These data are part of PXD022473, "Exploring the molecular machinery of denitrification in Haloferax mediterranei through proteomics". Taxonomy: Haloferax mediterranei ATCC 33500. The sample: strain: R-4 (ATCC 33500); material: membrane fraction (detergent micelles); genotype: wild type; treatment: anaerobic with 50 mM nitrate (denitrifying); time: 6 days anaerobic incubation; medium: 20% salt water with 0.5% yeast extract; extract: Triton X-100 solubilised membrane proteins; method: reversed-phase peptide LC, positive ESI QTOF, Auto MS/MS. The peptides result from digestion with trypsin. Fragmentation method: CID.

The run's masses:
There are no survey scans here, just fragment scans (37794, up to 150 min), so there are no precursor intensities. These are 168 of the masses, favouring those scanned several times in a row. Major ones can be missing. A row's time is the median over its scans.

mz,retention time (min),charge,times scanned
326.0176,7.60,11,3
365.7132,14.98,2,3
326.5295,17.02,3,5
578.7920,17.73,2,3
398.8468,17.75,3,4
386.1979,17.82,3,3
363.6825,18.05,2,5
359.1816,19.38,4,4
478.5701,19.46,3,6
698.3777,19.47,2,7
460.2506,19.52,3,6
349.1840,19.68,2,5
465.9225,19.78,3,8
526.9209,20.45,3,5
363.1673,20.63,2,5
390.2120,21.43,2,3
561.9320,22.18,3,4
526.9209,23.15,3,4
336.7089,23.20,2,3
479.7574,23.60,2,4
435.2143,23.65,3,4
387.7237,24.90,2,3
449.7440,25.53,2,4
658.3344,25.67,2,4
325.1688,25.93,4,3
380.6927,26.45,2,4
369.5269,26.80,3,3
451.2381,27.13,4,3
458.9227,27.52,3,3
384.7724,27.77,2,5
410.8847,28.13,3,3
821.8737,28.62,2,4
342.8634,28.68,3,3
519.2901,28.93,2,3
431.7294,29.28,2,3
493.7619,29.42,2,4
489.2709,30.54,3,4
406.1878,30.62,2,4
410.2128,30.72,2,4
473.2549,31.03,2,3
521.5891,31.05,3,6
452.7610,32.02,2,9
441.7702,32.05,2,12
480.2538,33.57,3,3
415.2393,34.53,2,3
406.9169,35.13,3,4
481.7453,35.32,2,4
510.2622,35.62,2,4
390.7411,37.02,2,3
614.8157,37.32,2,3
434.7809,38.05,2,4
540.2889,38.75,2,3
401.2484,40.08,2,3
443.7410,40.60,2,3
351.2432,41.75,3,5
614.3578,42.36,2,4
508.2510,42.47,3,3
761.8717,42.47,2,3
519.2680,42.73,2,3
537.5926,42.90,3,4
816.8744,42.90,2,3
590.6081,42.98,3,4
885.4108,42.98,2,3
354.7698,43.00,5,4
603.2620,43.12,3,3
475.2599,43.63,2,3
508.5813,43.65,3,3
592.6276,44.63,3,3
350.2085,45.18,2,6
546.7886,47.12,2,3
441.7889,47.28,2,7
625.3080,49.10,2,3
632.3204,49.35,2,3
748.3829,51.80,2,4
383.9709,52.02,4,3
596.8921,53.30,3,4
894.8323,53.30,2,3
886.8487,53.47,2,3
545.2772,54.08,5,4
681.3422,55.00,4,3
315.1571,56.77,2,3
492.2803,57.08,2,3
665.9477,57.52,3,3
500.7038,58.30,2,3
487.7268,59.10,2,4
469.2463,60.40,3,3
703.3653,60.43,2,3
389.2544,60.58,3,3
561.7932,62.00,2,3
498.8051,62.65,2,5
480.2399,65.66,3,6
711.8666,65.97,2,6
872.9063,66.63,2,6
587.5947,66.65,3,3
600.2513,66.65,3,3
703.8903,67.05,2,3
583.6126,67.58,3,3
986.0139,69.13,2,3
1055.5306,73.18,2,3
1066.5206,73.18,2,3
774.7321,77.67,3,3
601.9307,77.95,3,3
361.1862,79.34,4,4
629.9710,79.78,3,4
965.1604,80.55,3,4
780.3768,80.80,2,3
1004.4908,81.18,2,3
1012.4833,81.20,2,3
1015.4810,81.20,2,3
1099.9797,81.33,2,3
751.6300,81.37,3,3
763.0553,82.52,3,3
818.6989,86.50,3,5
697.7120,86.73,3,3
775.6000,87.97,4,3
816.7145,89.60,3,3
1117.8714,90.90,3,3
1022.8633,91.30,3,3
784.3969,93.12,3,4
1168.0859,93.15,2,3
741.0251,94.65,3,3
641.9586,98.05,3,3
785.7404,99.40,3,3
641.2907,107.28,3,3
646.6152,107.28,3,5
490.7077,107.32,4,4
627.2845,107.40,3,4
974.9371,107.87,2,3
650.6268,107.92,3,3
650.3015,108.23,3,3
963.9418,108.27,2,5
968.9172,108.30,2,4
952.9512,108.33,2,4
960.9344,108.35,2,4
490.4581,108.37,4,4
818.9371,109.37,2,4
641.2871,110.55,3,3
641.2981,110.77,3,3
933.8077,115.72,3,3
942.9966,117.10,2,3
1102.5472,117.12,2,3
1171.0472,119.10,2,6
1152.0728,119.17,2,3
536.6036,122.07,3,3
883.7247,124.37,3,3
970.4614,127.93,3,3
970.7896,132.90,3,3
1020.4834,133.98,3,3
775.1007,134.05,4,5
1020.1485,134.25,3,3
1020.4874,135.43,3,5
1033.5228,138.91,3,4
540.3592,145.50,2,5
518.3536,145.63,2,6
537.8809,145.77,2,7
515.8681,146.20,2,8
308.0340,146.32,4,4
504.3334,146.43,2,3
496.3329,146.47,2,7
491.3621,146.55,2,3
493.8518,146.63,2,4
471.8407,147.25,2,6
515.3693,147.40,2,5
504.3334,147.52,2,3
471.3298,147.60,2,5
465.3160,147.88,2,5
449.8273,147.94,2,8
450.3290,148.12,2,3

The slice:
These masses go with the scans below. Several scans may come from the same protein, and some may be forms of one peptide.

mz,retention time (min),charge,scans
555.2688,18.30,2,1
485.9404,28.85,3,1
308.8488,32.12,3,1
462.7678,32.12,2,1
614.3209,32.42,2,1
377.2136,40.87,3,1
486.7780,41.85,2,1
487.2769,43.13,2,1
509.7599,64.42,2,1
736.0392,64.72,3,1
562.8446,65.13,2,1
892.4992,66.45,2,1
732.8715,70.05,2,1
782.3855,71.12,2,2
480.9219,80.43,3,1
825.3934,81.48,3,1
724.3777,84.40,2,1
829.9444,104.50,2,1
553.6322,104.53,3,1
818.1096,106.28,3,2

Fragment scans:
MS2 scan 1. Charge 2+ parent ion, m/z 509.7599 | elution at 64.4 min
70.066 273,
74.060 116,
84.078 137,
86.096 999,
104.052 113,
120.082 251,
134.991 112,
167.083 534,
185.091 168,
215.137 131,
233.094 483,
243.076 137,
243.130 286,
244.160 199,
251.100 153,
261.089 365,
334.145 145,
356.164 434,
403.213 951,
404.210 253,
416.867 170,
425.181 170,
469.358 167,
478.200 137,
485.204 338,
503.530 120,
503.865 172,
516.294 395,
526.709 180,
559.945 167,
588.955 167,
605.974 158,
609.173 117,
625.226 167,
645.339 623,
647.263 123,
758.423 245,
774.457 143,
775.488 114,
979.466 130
Peaks accounted for: 403.213 -> y3, 516.294 -> y4, 645.339 -> y5, 758.423 -> y6, 261.089 -> b2, 243.076 -> b2-H2O, 356.164 -> b3-H2O, 485.204 -> b4-H2O, 233.094 -> a2, 70.066 -> immonium P, 86.096 -> immonium L/I, 104.052 -> immonium M
Interpretation: EMIELPMR
Certainty: 99%
Also possible: n/a
Protein: AAA family ATPase (spoVK, I3R831)

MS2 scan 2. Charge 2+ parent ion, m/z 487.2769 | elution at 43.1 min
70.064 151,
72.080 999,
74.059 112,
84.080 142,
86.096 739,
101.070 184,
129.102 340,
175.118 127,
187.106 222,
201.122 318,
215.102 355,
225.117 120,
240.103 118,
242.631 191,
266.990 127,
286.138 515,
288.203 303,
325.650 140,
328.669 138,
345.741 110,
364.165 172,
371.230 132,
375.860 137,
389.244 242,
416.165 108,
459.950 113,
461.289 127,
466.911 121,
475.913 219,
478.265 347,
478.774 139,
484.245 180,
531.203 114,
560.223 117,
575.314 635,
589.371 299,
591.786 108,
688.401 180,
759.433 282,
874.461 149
Peaks accounted for: 175.118 -> y1, 288.203 -> y2, 575.314 -> y5, 688.401 -> y6, 759.433 -> y7, 874.461 -> y8, 215.102 -> b2, 286.138 -> b3, 187.106 -> a2, 478.265 -> parent-H2O^2, 72.080 -> immonium V, 74.059 -> immonium T, 86.096 -> immonium L/I
Interpretation: VDAIDTALR
Certainty: 90%
Also possible: n/a
Protein: AAA family ATPase (spoVK, I3R831)

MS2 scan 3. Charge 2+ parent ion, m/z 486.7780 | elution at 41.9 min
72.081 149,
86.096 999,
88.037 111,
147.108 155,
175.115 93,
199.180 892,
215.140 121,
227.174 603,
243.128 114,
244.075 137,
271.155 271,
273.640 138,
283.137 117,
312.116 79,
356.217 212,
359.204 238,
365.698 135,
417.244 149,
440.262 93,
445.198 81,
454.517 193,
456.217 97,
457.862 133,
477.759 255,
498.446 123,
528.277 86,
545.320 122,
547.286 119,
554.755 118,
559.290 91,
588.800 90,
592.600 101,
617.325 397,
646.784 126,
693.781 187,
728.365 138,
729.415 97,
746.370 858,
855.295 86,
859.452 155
Peaks accounted for: 417.244 -> y3, 617.325 -> y5, 746.370 -> y6, 859.452 -> y7, 227.174 -> b2, 356.217 -> b3, 528.277 -> y4-H2O, 728.365 -> y6-H2O, 199.180 -> a2, 477.759 -> parent-H2O^2, 86.096 -> immonium L/I
Interpretation: LLEAEIER
Certainty: 90%
Also possible: n/a
Protein: Transport ATPase, component for LAO/AO transport systems / LAO/AO transport system kinase (argK, I3R2R4)

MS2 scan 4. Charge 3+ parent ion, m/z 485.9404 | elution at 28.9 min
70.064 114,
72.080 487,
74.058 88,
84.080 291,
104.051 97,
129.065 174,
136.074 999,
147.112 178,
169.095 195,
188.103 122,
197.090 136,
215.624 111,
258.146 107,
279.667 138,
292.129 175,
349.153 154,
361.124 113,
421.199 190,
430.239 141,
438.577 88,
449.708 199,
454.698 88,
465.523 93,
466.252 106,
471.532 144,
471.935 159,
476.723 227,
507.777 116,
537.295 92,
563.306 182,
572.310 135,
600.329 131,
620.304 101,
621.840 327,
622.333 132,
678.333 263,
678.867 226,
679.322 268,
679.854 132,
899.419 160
Peaks accounted for: 430.239 -> y4, 215.624 -> y4^2, 279.667 -> y5^2, 572.310 -> y10^2, 621.840 -> y11^2, 678.867 -> y12^2, 563.306 -> y10-H2O^2, 197.090 -> b2-NH3, 70.064 -> immonium P, 72.080 -> immonium V, 84.080 -> immonium K-NH3
Interpretation: VNVEK[+43.0058]ADVKPASR
Certainty: 20%
Also possible: VNVEKADVK[+43.0058]PASR (prob. 15%)
Protein: AAA family ATPase (spoVK, I3R831), if the peptide is right

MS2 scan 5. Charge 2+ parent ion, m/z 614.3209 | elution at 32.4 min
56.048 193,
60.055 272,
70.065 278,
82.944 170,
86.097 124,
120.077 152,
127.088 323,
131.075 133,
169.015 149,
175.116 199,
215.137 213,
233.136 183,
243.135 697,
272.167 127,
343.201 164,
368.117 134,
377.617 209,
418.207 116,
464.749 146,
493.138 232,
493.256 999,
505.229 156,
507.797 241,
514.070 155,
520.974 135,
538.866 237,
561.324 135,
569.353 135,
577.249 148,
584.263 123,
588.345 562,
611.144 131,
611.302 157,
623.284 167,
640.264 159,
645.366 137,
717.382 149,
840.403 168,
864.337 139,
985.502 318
Peaks accounted for: 175.116 -> y1, 588.345 -> y6, 717.382 -> y7, 464.749 -> y9^2, 985.502 -> y10, 493.256 -> y10^2, 243.135 -> b2, 215.137 -> a2, 70.065 -> immonium P, 86.097 -> immonium L/I
Interpretation: IEGPNEGTAIAR
Certainty: 90%
Also possible: n/a
Protein: AAA family ATPase (spoVK, I3R831)

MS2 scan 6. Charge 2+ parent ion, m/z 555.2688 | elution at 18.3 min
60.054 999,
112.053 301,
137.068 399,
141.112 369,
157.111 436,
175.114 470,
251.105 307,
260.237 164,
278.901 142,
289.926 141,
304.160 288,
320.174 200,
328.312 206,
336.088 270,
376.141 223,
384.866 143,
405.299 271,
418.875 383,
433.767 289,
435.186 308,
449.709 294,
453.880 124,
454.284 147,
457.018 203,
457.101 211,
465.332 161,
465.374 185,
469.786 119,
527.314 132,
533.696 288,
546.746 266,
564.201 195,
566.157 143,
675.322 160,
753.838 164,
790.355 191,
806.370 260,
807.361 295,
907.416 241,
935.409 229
Peaks accounted for: 304.160 -> y2, 675.322 -> y5, 790.355 -> y6, 320.174 -> b2, 806.370 -> b6, 935.409 -> b7, 907.416 -> a7, 546.746 -> parent-NH3^2
Interpretation: RYDEIEER
Certainty: 98%
Also possible: n/a
Protein: AAA family ATPase (spoVK, I3R831)

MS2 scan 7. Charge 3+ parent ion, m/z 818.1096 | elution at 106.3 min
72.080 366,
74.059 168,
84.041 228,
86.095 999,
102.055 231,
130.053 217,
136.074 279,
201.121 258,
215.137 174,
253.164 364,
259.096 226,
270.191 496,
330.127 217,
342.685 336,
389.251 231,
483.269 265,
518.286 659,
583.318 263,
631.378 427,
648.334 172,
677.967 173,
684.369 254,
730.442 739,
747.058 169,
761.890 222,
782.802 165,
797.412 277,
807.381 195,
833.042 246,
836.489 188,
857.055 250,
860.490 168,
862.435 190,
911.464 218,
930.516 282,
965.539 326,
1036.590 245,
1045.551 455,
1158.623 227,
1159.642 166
Peaks accounted for: 389.251 -> y3, 518.286 -> y4, 631.378 -> y5, 730.442 -> y6, 930.516 -> y8, 1045.551 -> y9, 1158.623 -> y10, 270.191 -> b2, 836.489 -> b7, 965.539 -> b8, 483.269 -> b8^2, 1036.590 -> b9, 583.318 -> b10^2, 761.890 -> b13^2, 797.412 -> b14^2, 911.464 -> b16^2, 253.164 -> b2-NH3, 215.137 -> TL internal, 330.127 -> EAE internal, 72.080 -> immonium V, 74.059 -> immonium T, 86.095 -> immonium L/I, 102.055 -> immonium E
Interpretation: IRPQLDLEAEEIDAEVLETLR
Certainty: 99%
Also possible: n/a
Protein: AAA family ATPase (spoVK, I3R831)

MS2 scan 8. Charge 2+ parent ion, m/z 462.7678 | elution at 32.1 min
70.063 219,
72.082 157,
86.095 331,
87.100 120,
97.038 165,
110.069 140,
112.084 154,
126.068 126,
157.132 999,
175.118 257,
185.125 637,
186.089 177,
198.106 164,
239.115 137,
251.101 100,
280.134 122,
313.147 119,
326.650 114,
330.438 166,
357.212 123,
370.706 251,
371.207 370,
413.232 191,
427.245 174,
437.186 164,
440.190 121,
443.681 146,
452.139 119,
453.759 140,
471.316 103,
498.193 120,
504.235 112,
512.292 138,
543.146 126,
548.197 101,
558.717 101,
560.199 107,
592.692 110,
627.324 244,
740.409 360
Peaks accounted for: 175.118 -> y1, 512.292 -> y4, 627.324 -> y5, 740.409 -> y6, 370.706 -> y6^2, 427.245 -> y7^2, 185.125 -> b2, 413.232 -> b4, 157.132 -> a2, 453.759 -> parent-H2O^2, 239.115 -> HT internal, 72.082 -> immonium V, 86.095 -> immonium L/I, 110.069 -> immonium H
Interpretation: AILDVHTR
Certainty: 99%
Also possible: n/a
Protein: AAA family ATPase (spoVK, I3R831)

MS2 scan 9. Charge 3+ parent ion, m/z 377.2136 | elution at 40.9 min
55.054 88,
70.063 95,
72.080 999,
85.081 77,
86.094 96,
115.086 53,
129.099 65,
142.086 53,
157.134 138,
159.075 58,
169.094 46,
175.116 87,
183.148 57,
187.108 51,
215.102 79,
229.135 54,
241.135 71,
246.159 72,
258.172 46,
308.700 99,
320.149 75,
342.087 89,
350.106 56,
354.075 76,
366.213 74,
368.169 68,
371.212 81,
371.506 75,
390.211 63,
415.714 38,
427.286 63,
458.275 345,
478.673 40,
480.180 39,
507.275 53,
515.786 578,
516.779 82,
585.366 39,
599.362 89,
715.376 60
Peaks accounted for: 175.116 -> y1, 258.172 -> y4^2, 308.700 -> y5^2, 366.213 -> y6^2, 458.275 -> y8^2, 515.786 -> y9^2, 215.102 -> b2, 599.362 -> y5-NH3, 507.275 -> y9-NH3^2, 187.108 -> a2, 371.212 -> parent-H2O^3, 72.080 -> immonium V, 86.094 -> immonium L/I
Interpretation: VDAIDTALRR
Certainty: 85%
Also possible: n/a
Protein: AAA family ATPase (spoVK, I3R831)

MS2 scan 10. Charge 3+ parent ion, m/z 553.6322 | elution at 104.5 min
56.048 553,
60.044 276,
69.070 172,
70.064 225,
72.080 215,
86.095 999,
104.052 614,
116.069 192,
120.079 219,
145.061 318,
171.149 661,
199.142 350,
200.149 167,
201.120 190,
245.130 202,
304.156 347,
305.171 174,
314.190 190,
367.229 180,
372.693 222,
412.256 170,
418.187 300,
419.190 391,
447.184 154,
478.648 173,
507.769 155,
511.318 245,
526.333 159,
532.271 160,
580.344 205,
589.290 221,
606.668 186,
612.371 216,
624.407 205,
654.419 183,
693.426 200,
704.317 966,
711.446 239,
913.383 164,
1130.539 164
Peaks accounted for: 304.156 -> y2, 419.190 -> y3, 532.271 -> y4, 589.290 -> y5, 704.317 -> y6, 418.187 -> y7^2, 199.142 -> b2, 511.318 -> b5, 624.407 -> b6, 711.446 -> b7, 1130.539 -> y10-H2O, 693.426 -> b7-H2O, 171.149 -> a2, 245.130 -> LM internal, 412.256 -> VAQL internal, 60.044 -> immonium S, 72.080 -> immonium V, 86.095 -> immonium L/I, 104.052 -> immonium M
Interpretation: VVAQLLSLMDGLDER
Certainty: 99%
Also possible: n/a
Protein: AAA family ATPase (spoVK, I3R831)

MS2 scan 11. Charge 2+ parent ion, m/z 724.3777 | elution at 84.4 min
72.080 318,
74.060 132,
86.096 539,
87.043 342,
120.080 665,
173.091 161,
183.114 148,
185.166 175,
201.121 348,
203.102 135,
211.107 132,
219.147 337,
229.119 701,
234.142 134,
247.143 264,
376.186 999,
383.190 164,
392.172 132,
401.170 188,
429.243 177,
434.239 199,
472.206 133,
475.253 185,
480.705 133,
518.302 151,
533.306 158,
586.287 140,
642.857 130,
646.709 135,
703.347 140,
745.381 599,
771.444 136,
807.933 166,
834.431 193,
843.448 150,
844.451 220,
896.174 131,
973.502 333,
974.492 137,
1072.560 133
Peaks accounted for: 434.239 -> y3, 533.306 -> y4, 745.381 -> y6, 844.451 -> y7, 973.502 -> y8, 1072.560 -> y9, 229.119 -> b2, 376.186 -> b3, 475.253 -> b4, 211.107 -> b2-H2O, 586.287 -> b5-H2O, 201.121 -> a2, 219.147 -> VF-CO internal, 247.143 -> VF internal, 72.080 -> immonium V, 74.060 -> immonium T, 120.080 -> immonium F
Interpretation: EVFVEVPDVTWK
Certainty: 99%
Also possible: n/a
Protein: AAA family ATPase (spoVK, I3R831)

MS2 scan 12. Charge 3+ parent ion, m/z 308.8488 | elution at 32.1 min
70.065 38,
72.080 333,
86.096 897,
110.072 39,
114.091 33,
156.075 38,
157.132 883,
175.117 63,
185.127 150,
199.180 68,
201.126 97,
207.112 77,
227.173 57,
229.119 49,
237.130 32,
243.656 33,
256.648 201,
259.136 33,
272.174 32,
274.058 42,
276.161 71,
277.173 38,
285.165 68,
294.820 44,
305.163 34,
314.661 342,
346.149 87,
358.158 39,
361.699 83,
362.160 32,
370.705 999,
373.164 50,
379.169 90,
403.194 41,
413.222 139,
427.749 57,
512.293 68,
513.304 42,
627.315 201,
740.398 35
Same neutral mass as scan 8, at another charge and at about the same time. The peaks in common include scan 8's b2, y1, y4, y5, y6 and y6^2.
Peaks accounted for: 175.117 -> y1, 276.161 -> y2, 413.222 -> y3, 207.112 -> y3^2, 512.293 -> y4, 256.648 -> y4^2, 627.315 -> y5, 740.398 -> y6, 370.705 -> y6^2, 285.165 -> y7^3, 185.127 -> b2, 259.136 -> y2-NH3, 361.699 -> y6-H2O^2, 157.132 -> a2, 199.180 -> IL-CO internal, 227.173 -> IL internal, 237.130 -> VH internal, 72.080 -> immonium V, 86.096 -> immonium L/I, 110.072 -> immonium H
Interpretation: AILDVHTR
Certainty: 99%
Also possible: n/a
Protein: AAA family ATPase (spoVK, I3R831)

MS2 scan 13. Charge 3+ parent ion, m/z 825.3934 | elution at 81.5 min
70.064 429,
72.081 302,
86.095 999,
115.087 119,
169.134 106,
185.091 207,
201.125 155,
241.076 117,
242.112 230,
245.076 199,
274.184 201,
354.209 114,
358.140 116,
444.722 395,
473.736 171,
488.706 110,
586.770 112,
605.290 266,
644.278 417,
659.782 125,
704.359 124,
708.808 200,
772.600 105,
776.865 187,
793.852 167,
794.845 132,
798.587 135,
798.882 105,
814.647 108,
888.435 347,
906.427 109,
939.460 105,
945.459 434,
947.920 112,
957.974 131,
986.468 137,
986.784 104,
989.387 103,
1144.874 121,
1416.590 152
Peaks accounted for: 274.184 -> y2, 605.290 -> y5, 704.359 -> y6, 888.435 -> y8, 444.722 -> y8^2, 945.459 -> y9, 201.125 -> b2, 586.770 -> b10^2, 644.278 -> b11^2, 1416.590 -> b12, 708.808 -> b12^2, 793.852 -> b14^2, 185.091 -> PS internal, 242.112 -> GPS internal, 245.076 -> DE internal, 70.064 -> immonium P, 72.081 -> immonium V, 86.095 -> immonium L/I
Interpretation: VTMEHFENALDEIGPSVTDDVR
Certainty: 90%
Also possible: n/a
Protein: AAA family ATPase (spoVK, I3R831)

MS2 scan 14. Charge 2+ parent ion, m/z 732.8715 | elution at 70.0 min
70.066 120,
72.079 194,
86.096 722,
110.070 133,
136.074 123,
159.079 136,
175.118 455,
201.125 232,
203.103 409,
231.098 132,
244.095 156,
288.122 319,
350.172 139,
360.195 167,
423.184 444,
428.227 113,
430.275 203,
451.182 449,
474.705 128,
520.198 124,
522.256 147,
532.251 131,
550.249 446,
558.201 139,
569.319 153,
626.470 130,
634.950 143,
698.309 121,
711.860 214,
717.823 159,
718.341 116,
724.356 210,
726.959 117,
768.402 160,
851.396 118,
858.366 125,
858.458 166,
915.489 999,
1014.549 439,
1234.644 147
Peaks accounted for: 175.118 -> y1, 430.275 -> y4, 858.458 -> y8, 915.489 -> y9, 1014.549 -> y10, 1234.644 -> y12, 231.098 -> b2, 288.122 -> b3, 451.182 -> b4, 550.249 -> b5, 203.103 -> a2, 423.184 -> a4, 522.256 -> a5, 724.356 -> parent-NH3^2, 72.079 -> immonium V, 86.096 -> immonium L/I, 136.074 -> immonium Y
Interpretation: TEGYVGADLEALAR
Certainty: 99%
Also possible: n/a
Protein: AAA family ATPase (spoVK, I3R831)

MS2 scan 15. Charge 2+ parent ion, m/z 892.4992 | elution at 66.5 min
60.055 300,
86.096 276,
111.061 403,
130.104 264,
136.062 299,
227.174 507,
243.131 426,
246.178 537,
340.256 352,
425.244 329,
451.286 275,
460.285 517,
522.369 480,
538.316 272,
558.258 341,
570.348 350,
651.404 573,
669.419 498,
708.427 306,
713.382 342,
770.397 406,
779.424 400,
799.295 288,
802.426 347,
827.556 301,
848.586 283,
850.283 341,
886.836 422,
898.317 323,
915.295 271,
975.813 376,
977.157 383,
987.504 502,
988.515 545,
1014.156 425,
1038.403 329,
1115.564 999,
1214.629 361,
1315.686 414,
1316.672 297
Peaks accounted for: 246.178 -> y2, 460.285 -> y4, 802.426 -> y7, 987.504 -> y9, 1115.564 -> y11, 1214.629 -> y12, 1315.686 -> y13, 779.424 -> y15^2, 227.174 -> b2, 340.256 -> b3, 570.348 -> b5, 669.419 -> b6, 770.397 -> y15-H2O^2, 451.286 -> b4-H2O, 651.404 -> b6-H2O, 708.427 -> b7-H2O, 243.131 -> IE internal, 86.096 -> immonium L/I, 988.515 -> y9 M+1
Interpretation: IIIETVGAGQNEVDVVK
Certainty: 99%
Also possible: n/a
Protein: Transport ATPase, component for LAO/AO transport systems / LAO/AO transport system kinase (argK, I3R2R4)

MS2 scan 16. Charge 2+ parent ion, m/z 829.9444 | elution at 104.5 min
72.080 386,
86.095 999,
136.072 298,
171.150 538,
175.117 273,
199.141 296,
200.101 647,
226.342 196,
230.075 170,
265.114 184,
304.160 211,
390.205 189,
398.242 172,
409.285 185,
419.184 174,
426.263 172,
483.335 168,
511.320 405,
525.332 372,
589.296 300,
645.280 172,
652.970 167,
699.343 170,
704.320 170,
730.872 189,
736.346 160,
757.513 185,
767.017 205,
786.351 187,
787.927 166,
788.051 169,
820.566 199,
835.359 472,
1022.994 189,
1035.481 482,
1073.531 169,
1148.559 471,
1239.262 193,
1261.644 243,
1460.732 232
The same neutral mass as scan 10, at another charge and at about the same time. Recurring here: scan 10's b2, b5, y2, y3, y5 and y6.
Peaks accounted for: 175.117 -> y1, 304.160 -> y2, 419.184 -> y3, 589.296 -> y5, 704.320 -> y6, 835.359 -> y7, 1035.481 -> y9, 1148.559 -> y10, 1261.644 -> y11, 1460.732 -> y13, 730.872 -> y13^2, 199.141 -> b2, 398.242 -> b4, 511.320 -> b5, 171.150 -> a2, 200.101 -> AQ internal, 72.080 -> immonium V, 86.095 -> immonium L/I
Interpretation: VVAQLLSLMDGLDER
Certainty: 99%
Also possible: n/a
Protein: AAA family ATPase (spoVK, I3R831)

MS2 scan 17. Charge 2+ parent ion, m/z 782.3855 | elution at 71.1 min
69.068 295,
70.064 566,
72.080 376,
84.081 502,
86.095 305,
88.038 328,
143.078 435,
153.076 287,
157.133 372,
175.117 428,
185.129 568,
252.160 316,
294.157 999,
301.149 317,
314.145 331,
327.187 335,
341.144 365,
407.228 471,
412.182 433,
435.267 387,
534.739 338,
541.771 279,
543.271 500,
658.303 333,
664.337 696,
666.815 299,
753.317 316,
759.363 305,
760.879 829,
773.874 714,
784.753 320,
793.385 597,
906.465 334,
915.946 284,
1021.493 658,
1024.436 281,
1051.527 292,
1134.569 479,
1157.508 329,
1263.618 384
Peaks accounted for: 175.117 -> y1, 435.267 -> y3, 664.337 -> y6, 793.385 -> y7, 906.465 -> y8, 1021.493 -> y9, 1134.569 -> y10, 1263.618 -> y11, 143.078 -> b2, 301.149 -> b4, 543.271 -> b6, 658.303 -> b7, 666.815 -> y12-H2O^2, 412.182 -> b5-H2O, 773.874 -> parent-NH3^2, 86.095 -> immonium L/I, 88.038 -> immonium D
Interpretation: AAASELDLEGGDFIR
Certainty: 99%
Also possible: n/a
Protein: AAA family ATPase (spoVK, I3R831)

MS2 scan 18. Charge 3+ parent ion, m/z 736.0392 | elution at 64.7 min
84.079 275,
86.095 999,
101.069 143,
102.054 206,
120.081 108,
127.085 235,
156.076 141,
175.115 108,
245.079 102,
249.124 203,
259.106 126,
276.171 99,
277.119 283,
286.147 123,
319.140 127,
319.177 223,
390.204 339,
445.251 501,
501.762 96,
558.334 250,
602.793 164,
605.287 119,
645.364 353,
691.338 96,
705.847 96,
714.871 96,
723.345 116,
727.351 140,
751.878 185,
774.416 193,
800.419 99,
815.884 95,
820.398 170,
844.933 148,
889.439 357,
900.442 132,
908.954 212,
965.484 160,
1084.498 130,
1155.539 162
Peaks accounted for: 445.251 -> y4, 558.334 -> y5, 645.364 -> y6, 774.416 -> y7, 889.439 -> y8, 501.762 -> y9^2, 751.878 -> y13^2, 844.933 -> y15^2, 908.954 -> y16^2, 965.484 -> y17^2, 277.119 -> b2, 390.204 -> b3, 605.287 -> b5, 602.793 -> b10^2, 900.442 -> y16-NH3^2, 259.106 -> b2-H2O, 815.884 -> b14-H2O^2, 102.054 -> a1, 249.124 -> a2, 84.079 -> immonium K-NH3, 86.095 -> immonium L/I, 120.081 -> immonium F
Interpretation: EFIQSVNKEEIDESIGNVR
Certainty: 99%
Also possible: n/a
Protein: AAA family ATPase (spoVK, I3R831)

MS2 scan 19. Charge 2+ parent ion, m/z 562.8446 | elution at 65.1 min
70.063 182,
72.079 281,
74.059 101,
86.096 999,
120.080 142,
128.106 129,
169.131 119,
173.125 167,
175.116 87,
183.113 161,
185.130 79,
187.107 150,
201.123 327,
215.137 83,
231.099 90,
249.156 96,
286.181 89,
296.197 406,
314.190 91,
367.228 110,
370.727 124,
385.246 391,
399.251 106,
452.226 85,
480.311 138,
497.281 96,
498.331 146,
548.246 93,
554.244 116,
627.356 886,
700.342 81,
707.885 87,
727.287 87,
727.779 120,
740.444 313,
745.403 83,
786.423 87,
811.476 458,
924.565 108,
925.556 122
Peaks accounted for: 175.116 -> y1, 627.356 -> y5, 740.444 -> y6, 370.727 -> y6^2, 811.476 -> y7, 924.565 -> y8, 201.123 -> b2, 385.246 -> b4, 498.331 -> b5, 183.113 -> b2-H2O, 296.197 -> b3-H2O, 367.228 -> b4-H2O, 480.311 -> b5-H2O, 173.125 -> a2, 185.130 -> IA internal, 70.063 -> immonium P, 72.079 -> immonium V, 74.059 -> immonium T, 86.096 -> immonium L/I
Interpretation: VTIALPQNLR
Certainty: 99%
Also possible: n/a
Protein: AAA family ATPase (spoVK, I3R831)

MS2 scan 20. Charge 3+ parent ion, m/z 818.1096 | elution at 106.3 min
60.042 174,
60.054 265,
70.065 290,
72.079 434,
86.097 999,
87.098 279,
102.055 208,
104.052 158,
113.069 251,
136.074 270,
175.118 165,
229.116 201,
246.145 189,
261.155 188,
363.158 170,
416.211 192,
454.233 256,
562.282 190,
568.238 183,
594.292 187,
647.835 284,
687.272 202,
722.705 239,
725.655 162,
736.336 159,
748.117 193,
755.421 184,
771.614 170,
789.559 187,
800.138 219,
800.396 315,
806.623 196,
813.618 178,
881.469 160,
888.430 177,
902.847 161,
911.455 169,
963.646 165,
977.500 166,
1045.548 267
Peaks accounted for: 175.118 -> y1, 1045.548 -> y9, 647.835 -> b11^2, 911.455 -> b16^2, 800.396 -> y14-NH3^2, 454.233 -> PQLD internal, 70.065 -> immonium P, 72.079 -> immonium V, 86.097 -> immonium L/I, 102.055 -> immonium E
Interpretation: IRPQLDLEAEEIDAEVLETLR
Certainty: 60%
Also possible: n/a
Protein: AAA family ATPase (spoVK, I3R831), if the peptide is right

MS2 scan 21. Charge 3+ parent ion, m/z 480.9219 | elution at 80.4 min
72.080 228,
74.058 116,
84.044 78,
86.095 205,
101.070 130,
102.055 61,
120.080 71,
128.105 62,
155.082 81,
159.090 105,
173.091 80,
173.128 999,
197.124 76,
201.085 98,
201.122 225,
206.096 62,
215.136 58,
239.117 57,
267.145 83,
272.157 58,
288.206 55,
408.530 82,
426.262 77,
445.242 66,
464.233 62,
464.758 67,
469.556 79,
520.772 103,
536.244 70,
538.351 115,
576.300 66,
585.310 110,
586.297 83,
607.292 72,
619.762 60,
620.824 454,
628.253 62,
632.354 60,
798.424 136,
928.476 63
Peaks accounted for: 288.206 -> y2, 538.351 -> y4, 798.424 -> y6, 464.233 -> y7^2, 520.772 -> y8^2, 585.310 -> y9^2, 620.824 -> y10^2, 201.122 -> b2, 272.157 -> b3, 576.300 -> y9-H2O^2, 74.058 -> a1, 173.128 -> a2, 173.091 -> AE-CO internal, 201.085 -> AE internal, 72.080 -> immonium V, 84.044 -> immonium E-H2O, 86.095 -> immonium L/I, 102.055 -> immonium E
Interpretation: TVAELEEMIHLR
Certainty: 99%
Also possible: n/a
Protein: Transport ATPase, component for LAO/AO transport systems / LAO/AO transport system kinase (argK, I3R2R4)

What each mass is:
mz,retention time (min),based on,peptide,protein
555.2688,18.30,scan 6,RYDEIEER,spoVK
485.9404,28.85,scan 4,VNVEK[+43.0058]ADVKPASR (only a guess),"spoVK, if the peptide is right"
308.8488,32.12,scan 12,AILDVHTR,spoVK
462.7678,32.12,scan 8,AILDVHTR,spoVK
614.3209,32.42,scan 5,IEGPNEGTAIAR,spoVK
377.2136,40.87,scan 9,VDAIDTALRR,spoVK
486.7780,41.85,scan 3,LLEAEIER,argK
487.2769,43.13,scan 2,VDAIDTALR,spoVK
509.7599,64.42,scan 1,EMIELPMR,spoVK
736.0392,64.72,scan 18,EFIQSVNKEEIDESIGNVR,spoVK
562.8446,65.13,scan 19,VTIALPQNLR,spoVK
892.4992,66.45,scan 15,IIIETVGAGQNEVDVVK,argK
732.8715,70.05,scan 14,TEGYVGADLEALAR,spoVK
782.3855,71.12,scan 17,AAASELDLEGGDFIR,spoVK
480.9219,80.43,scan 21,TVAELEEMIHLR,argK
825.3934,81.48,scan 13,VTMEHFENALDEIGPSVTDDVR,spoVK
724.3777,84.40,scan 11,EVFVEVPDVTWK,spoVK
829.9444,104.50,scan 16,VVAQLLSLMDGLDER,spoVK
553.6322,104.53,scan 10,VVAQLLSLMDGLDER,spoVK
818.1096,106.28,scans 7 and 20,IRPQLDLEAEEIDAEVLETLR,spoVK

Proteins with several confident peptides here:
- Scans 1, 2, 5, 6, 7, 8, 9, 10, 11, 12, 13, 14, 16, 17, 18 and 19: 14 peptides of AAA family ATPase (spoVK, I3R831). These scans cover residues 23-49, 94-103, 204-211, 310-324, 336-345, 412-432, 452-463, 640-647, 664-677, 686-726 and 728-735 of its 754 residues. Scans 4 and 20 may belong here too.
- Scans 3, 15 and 21: 3 peptides of Transport ATPase, component for LAO/AO transport systems / LAO/AO transport system kinase (argK, I3R2R4). These scans cover residues 147-163, 207-218 and 340-347 of its 385 residues.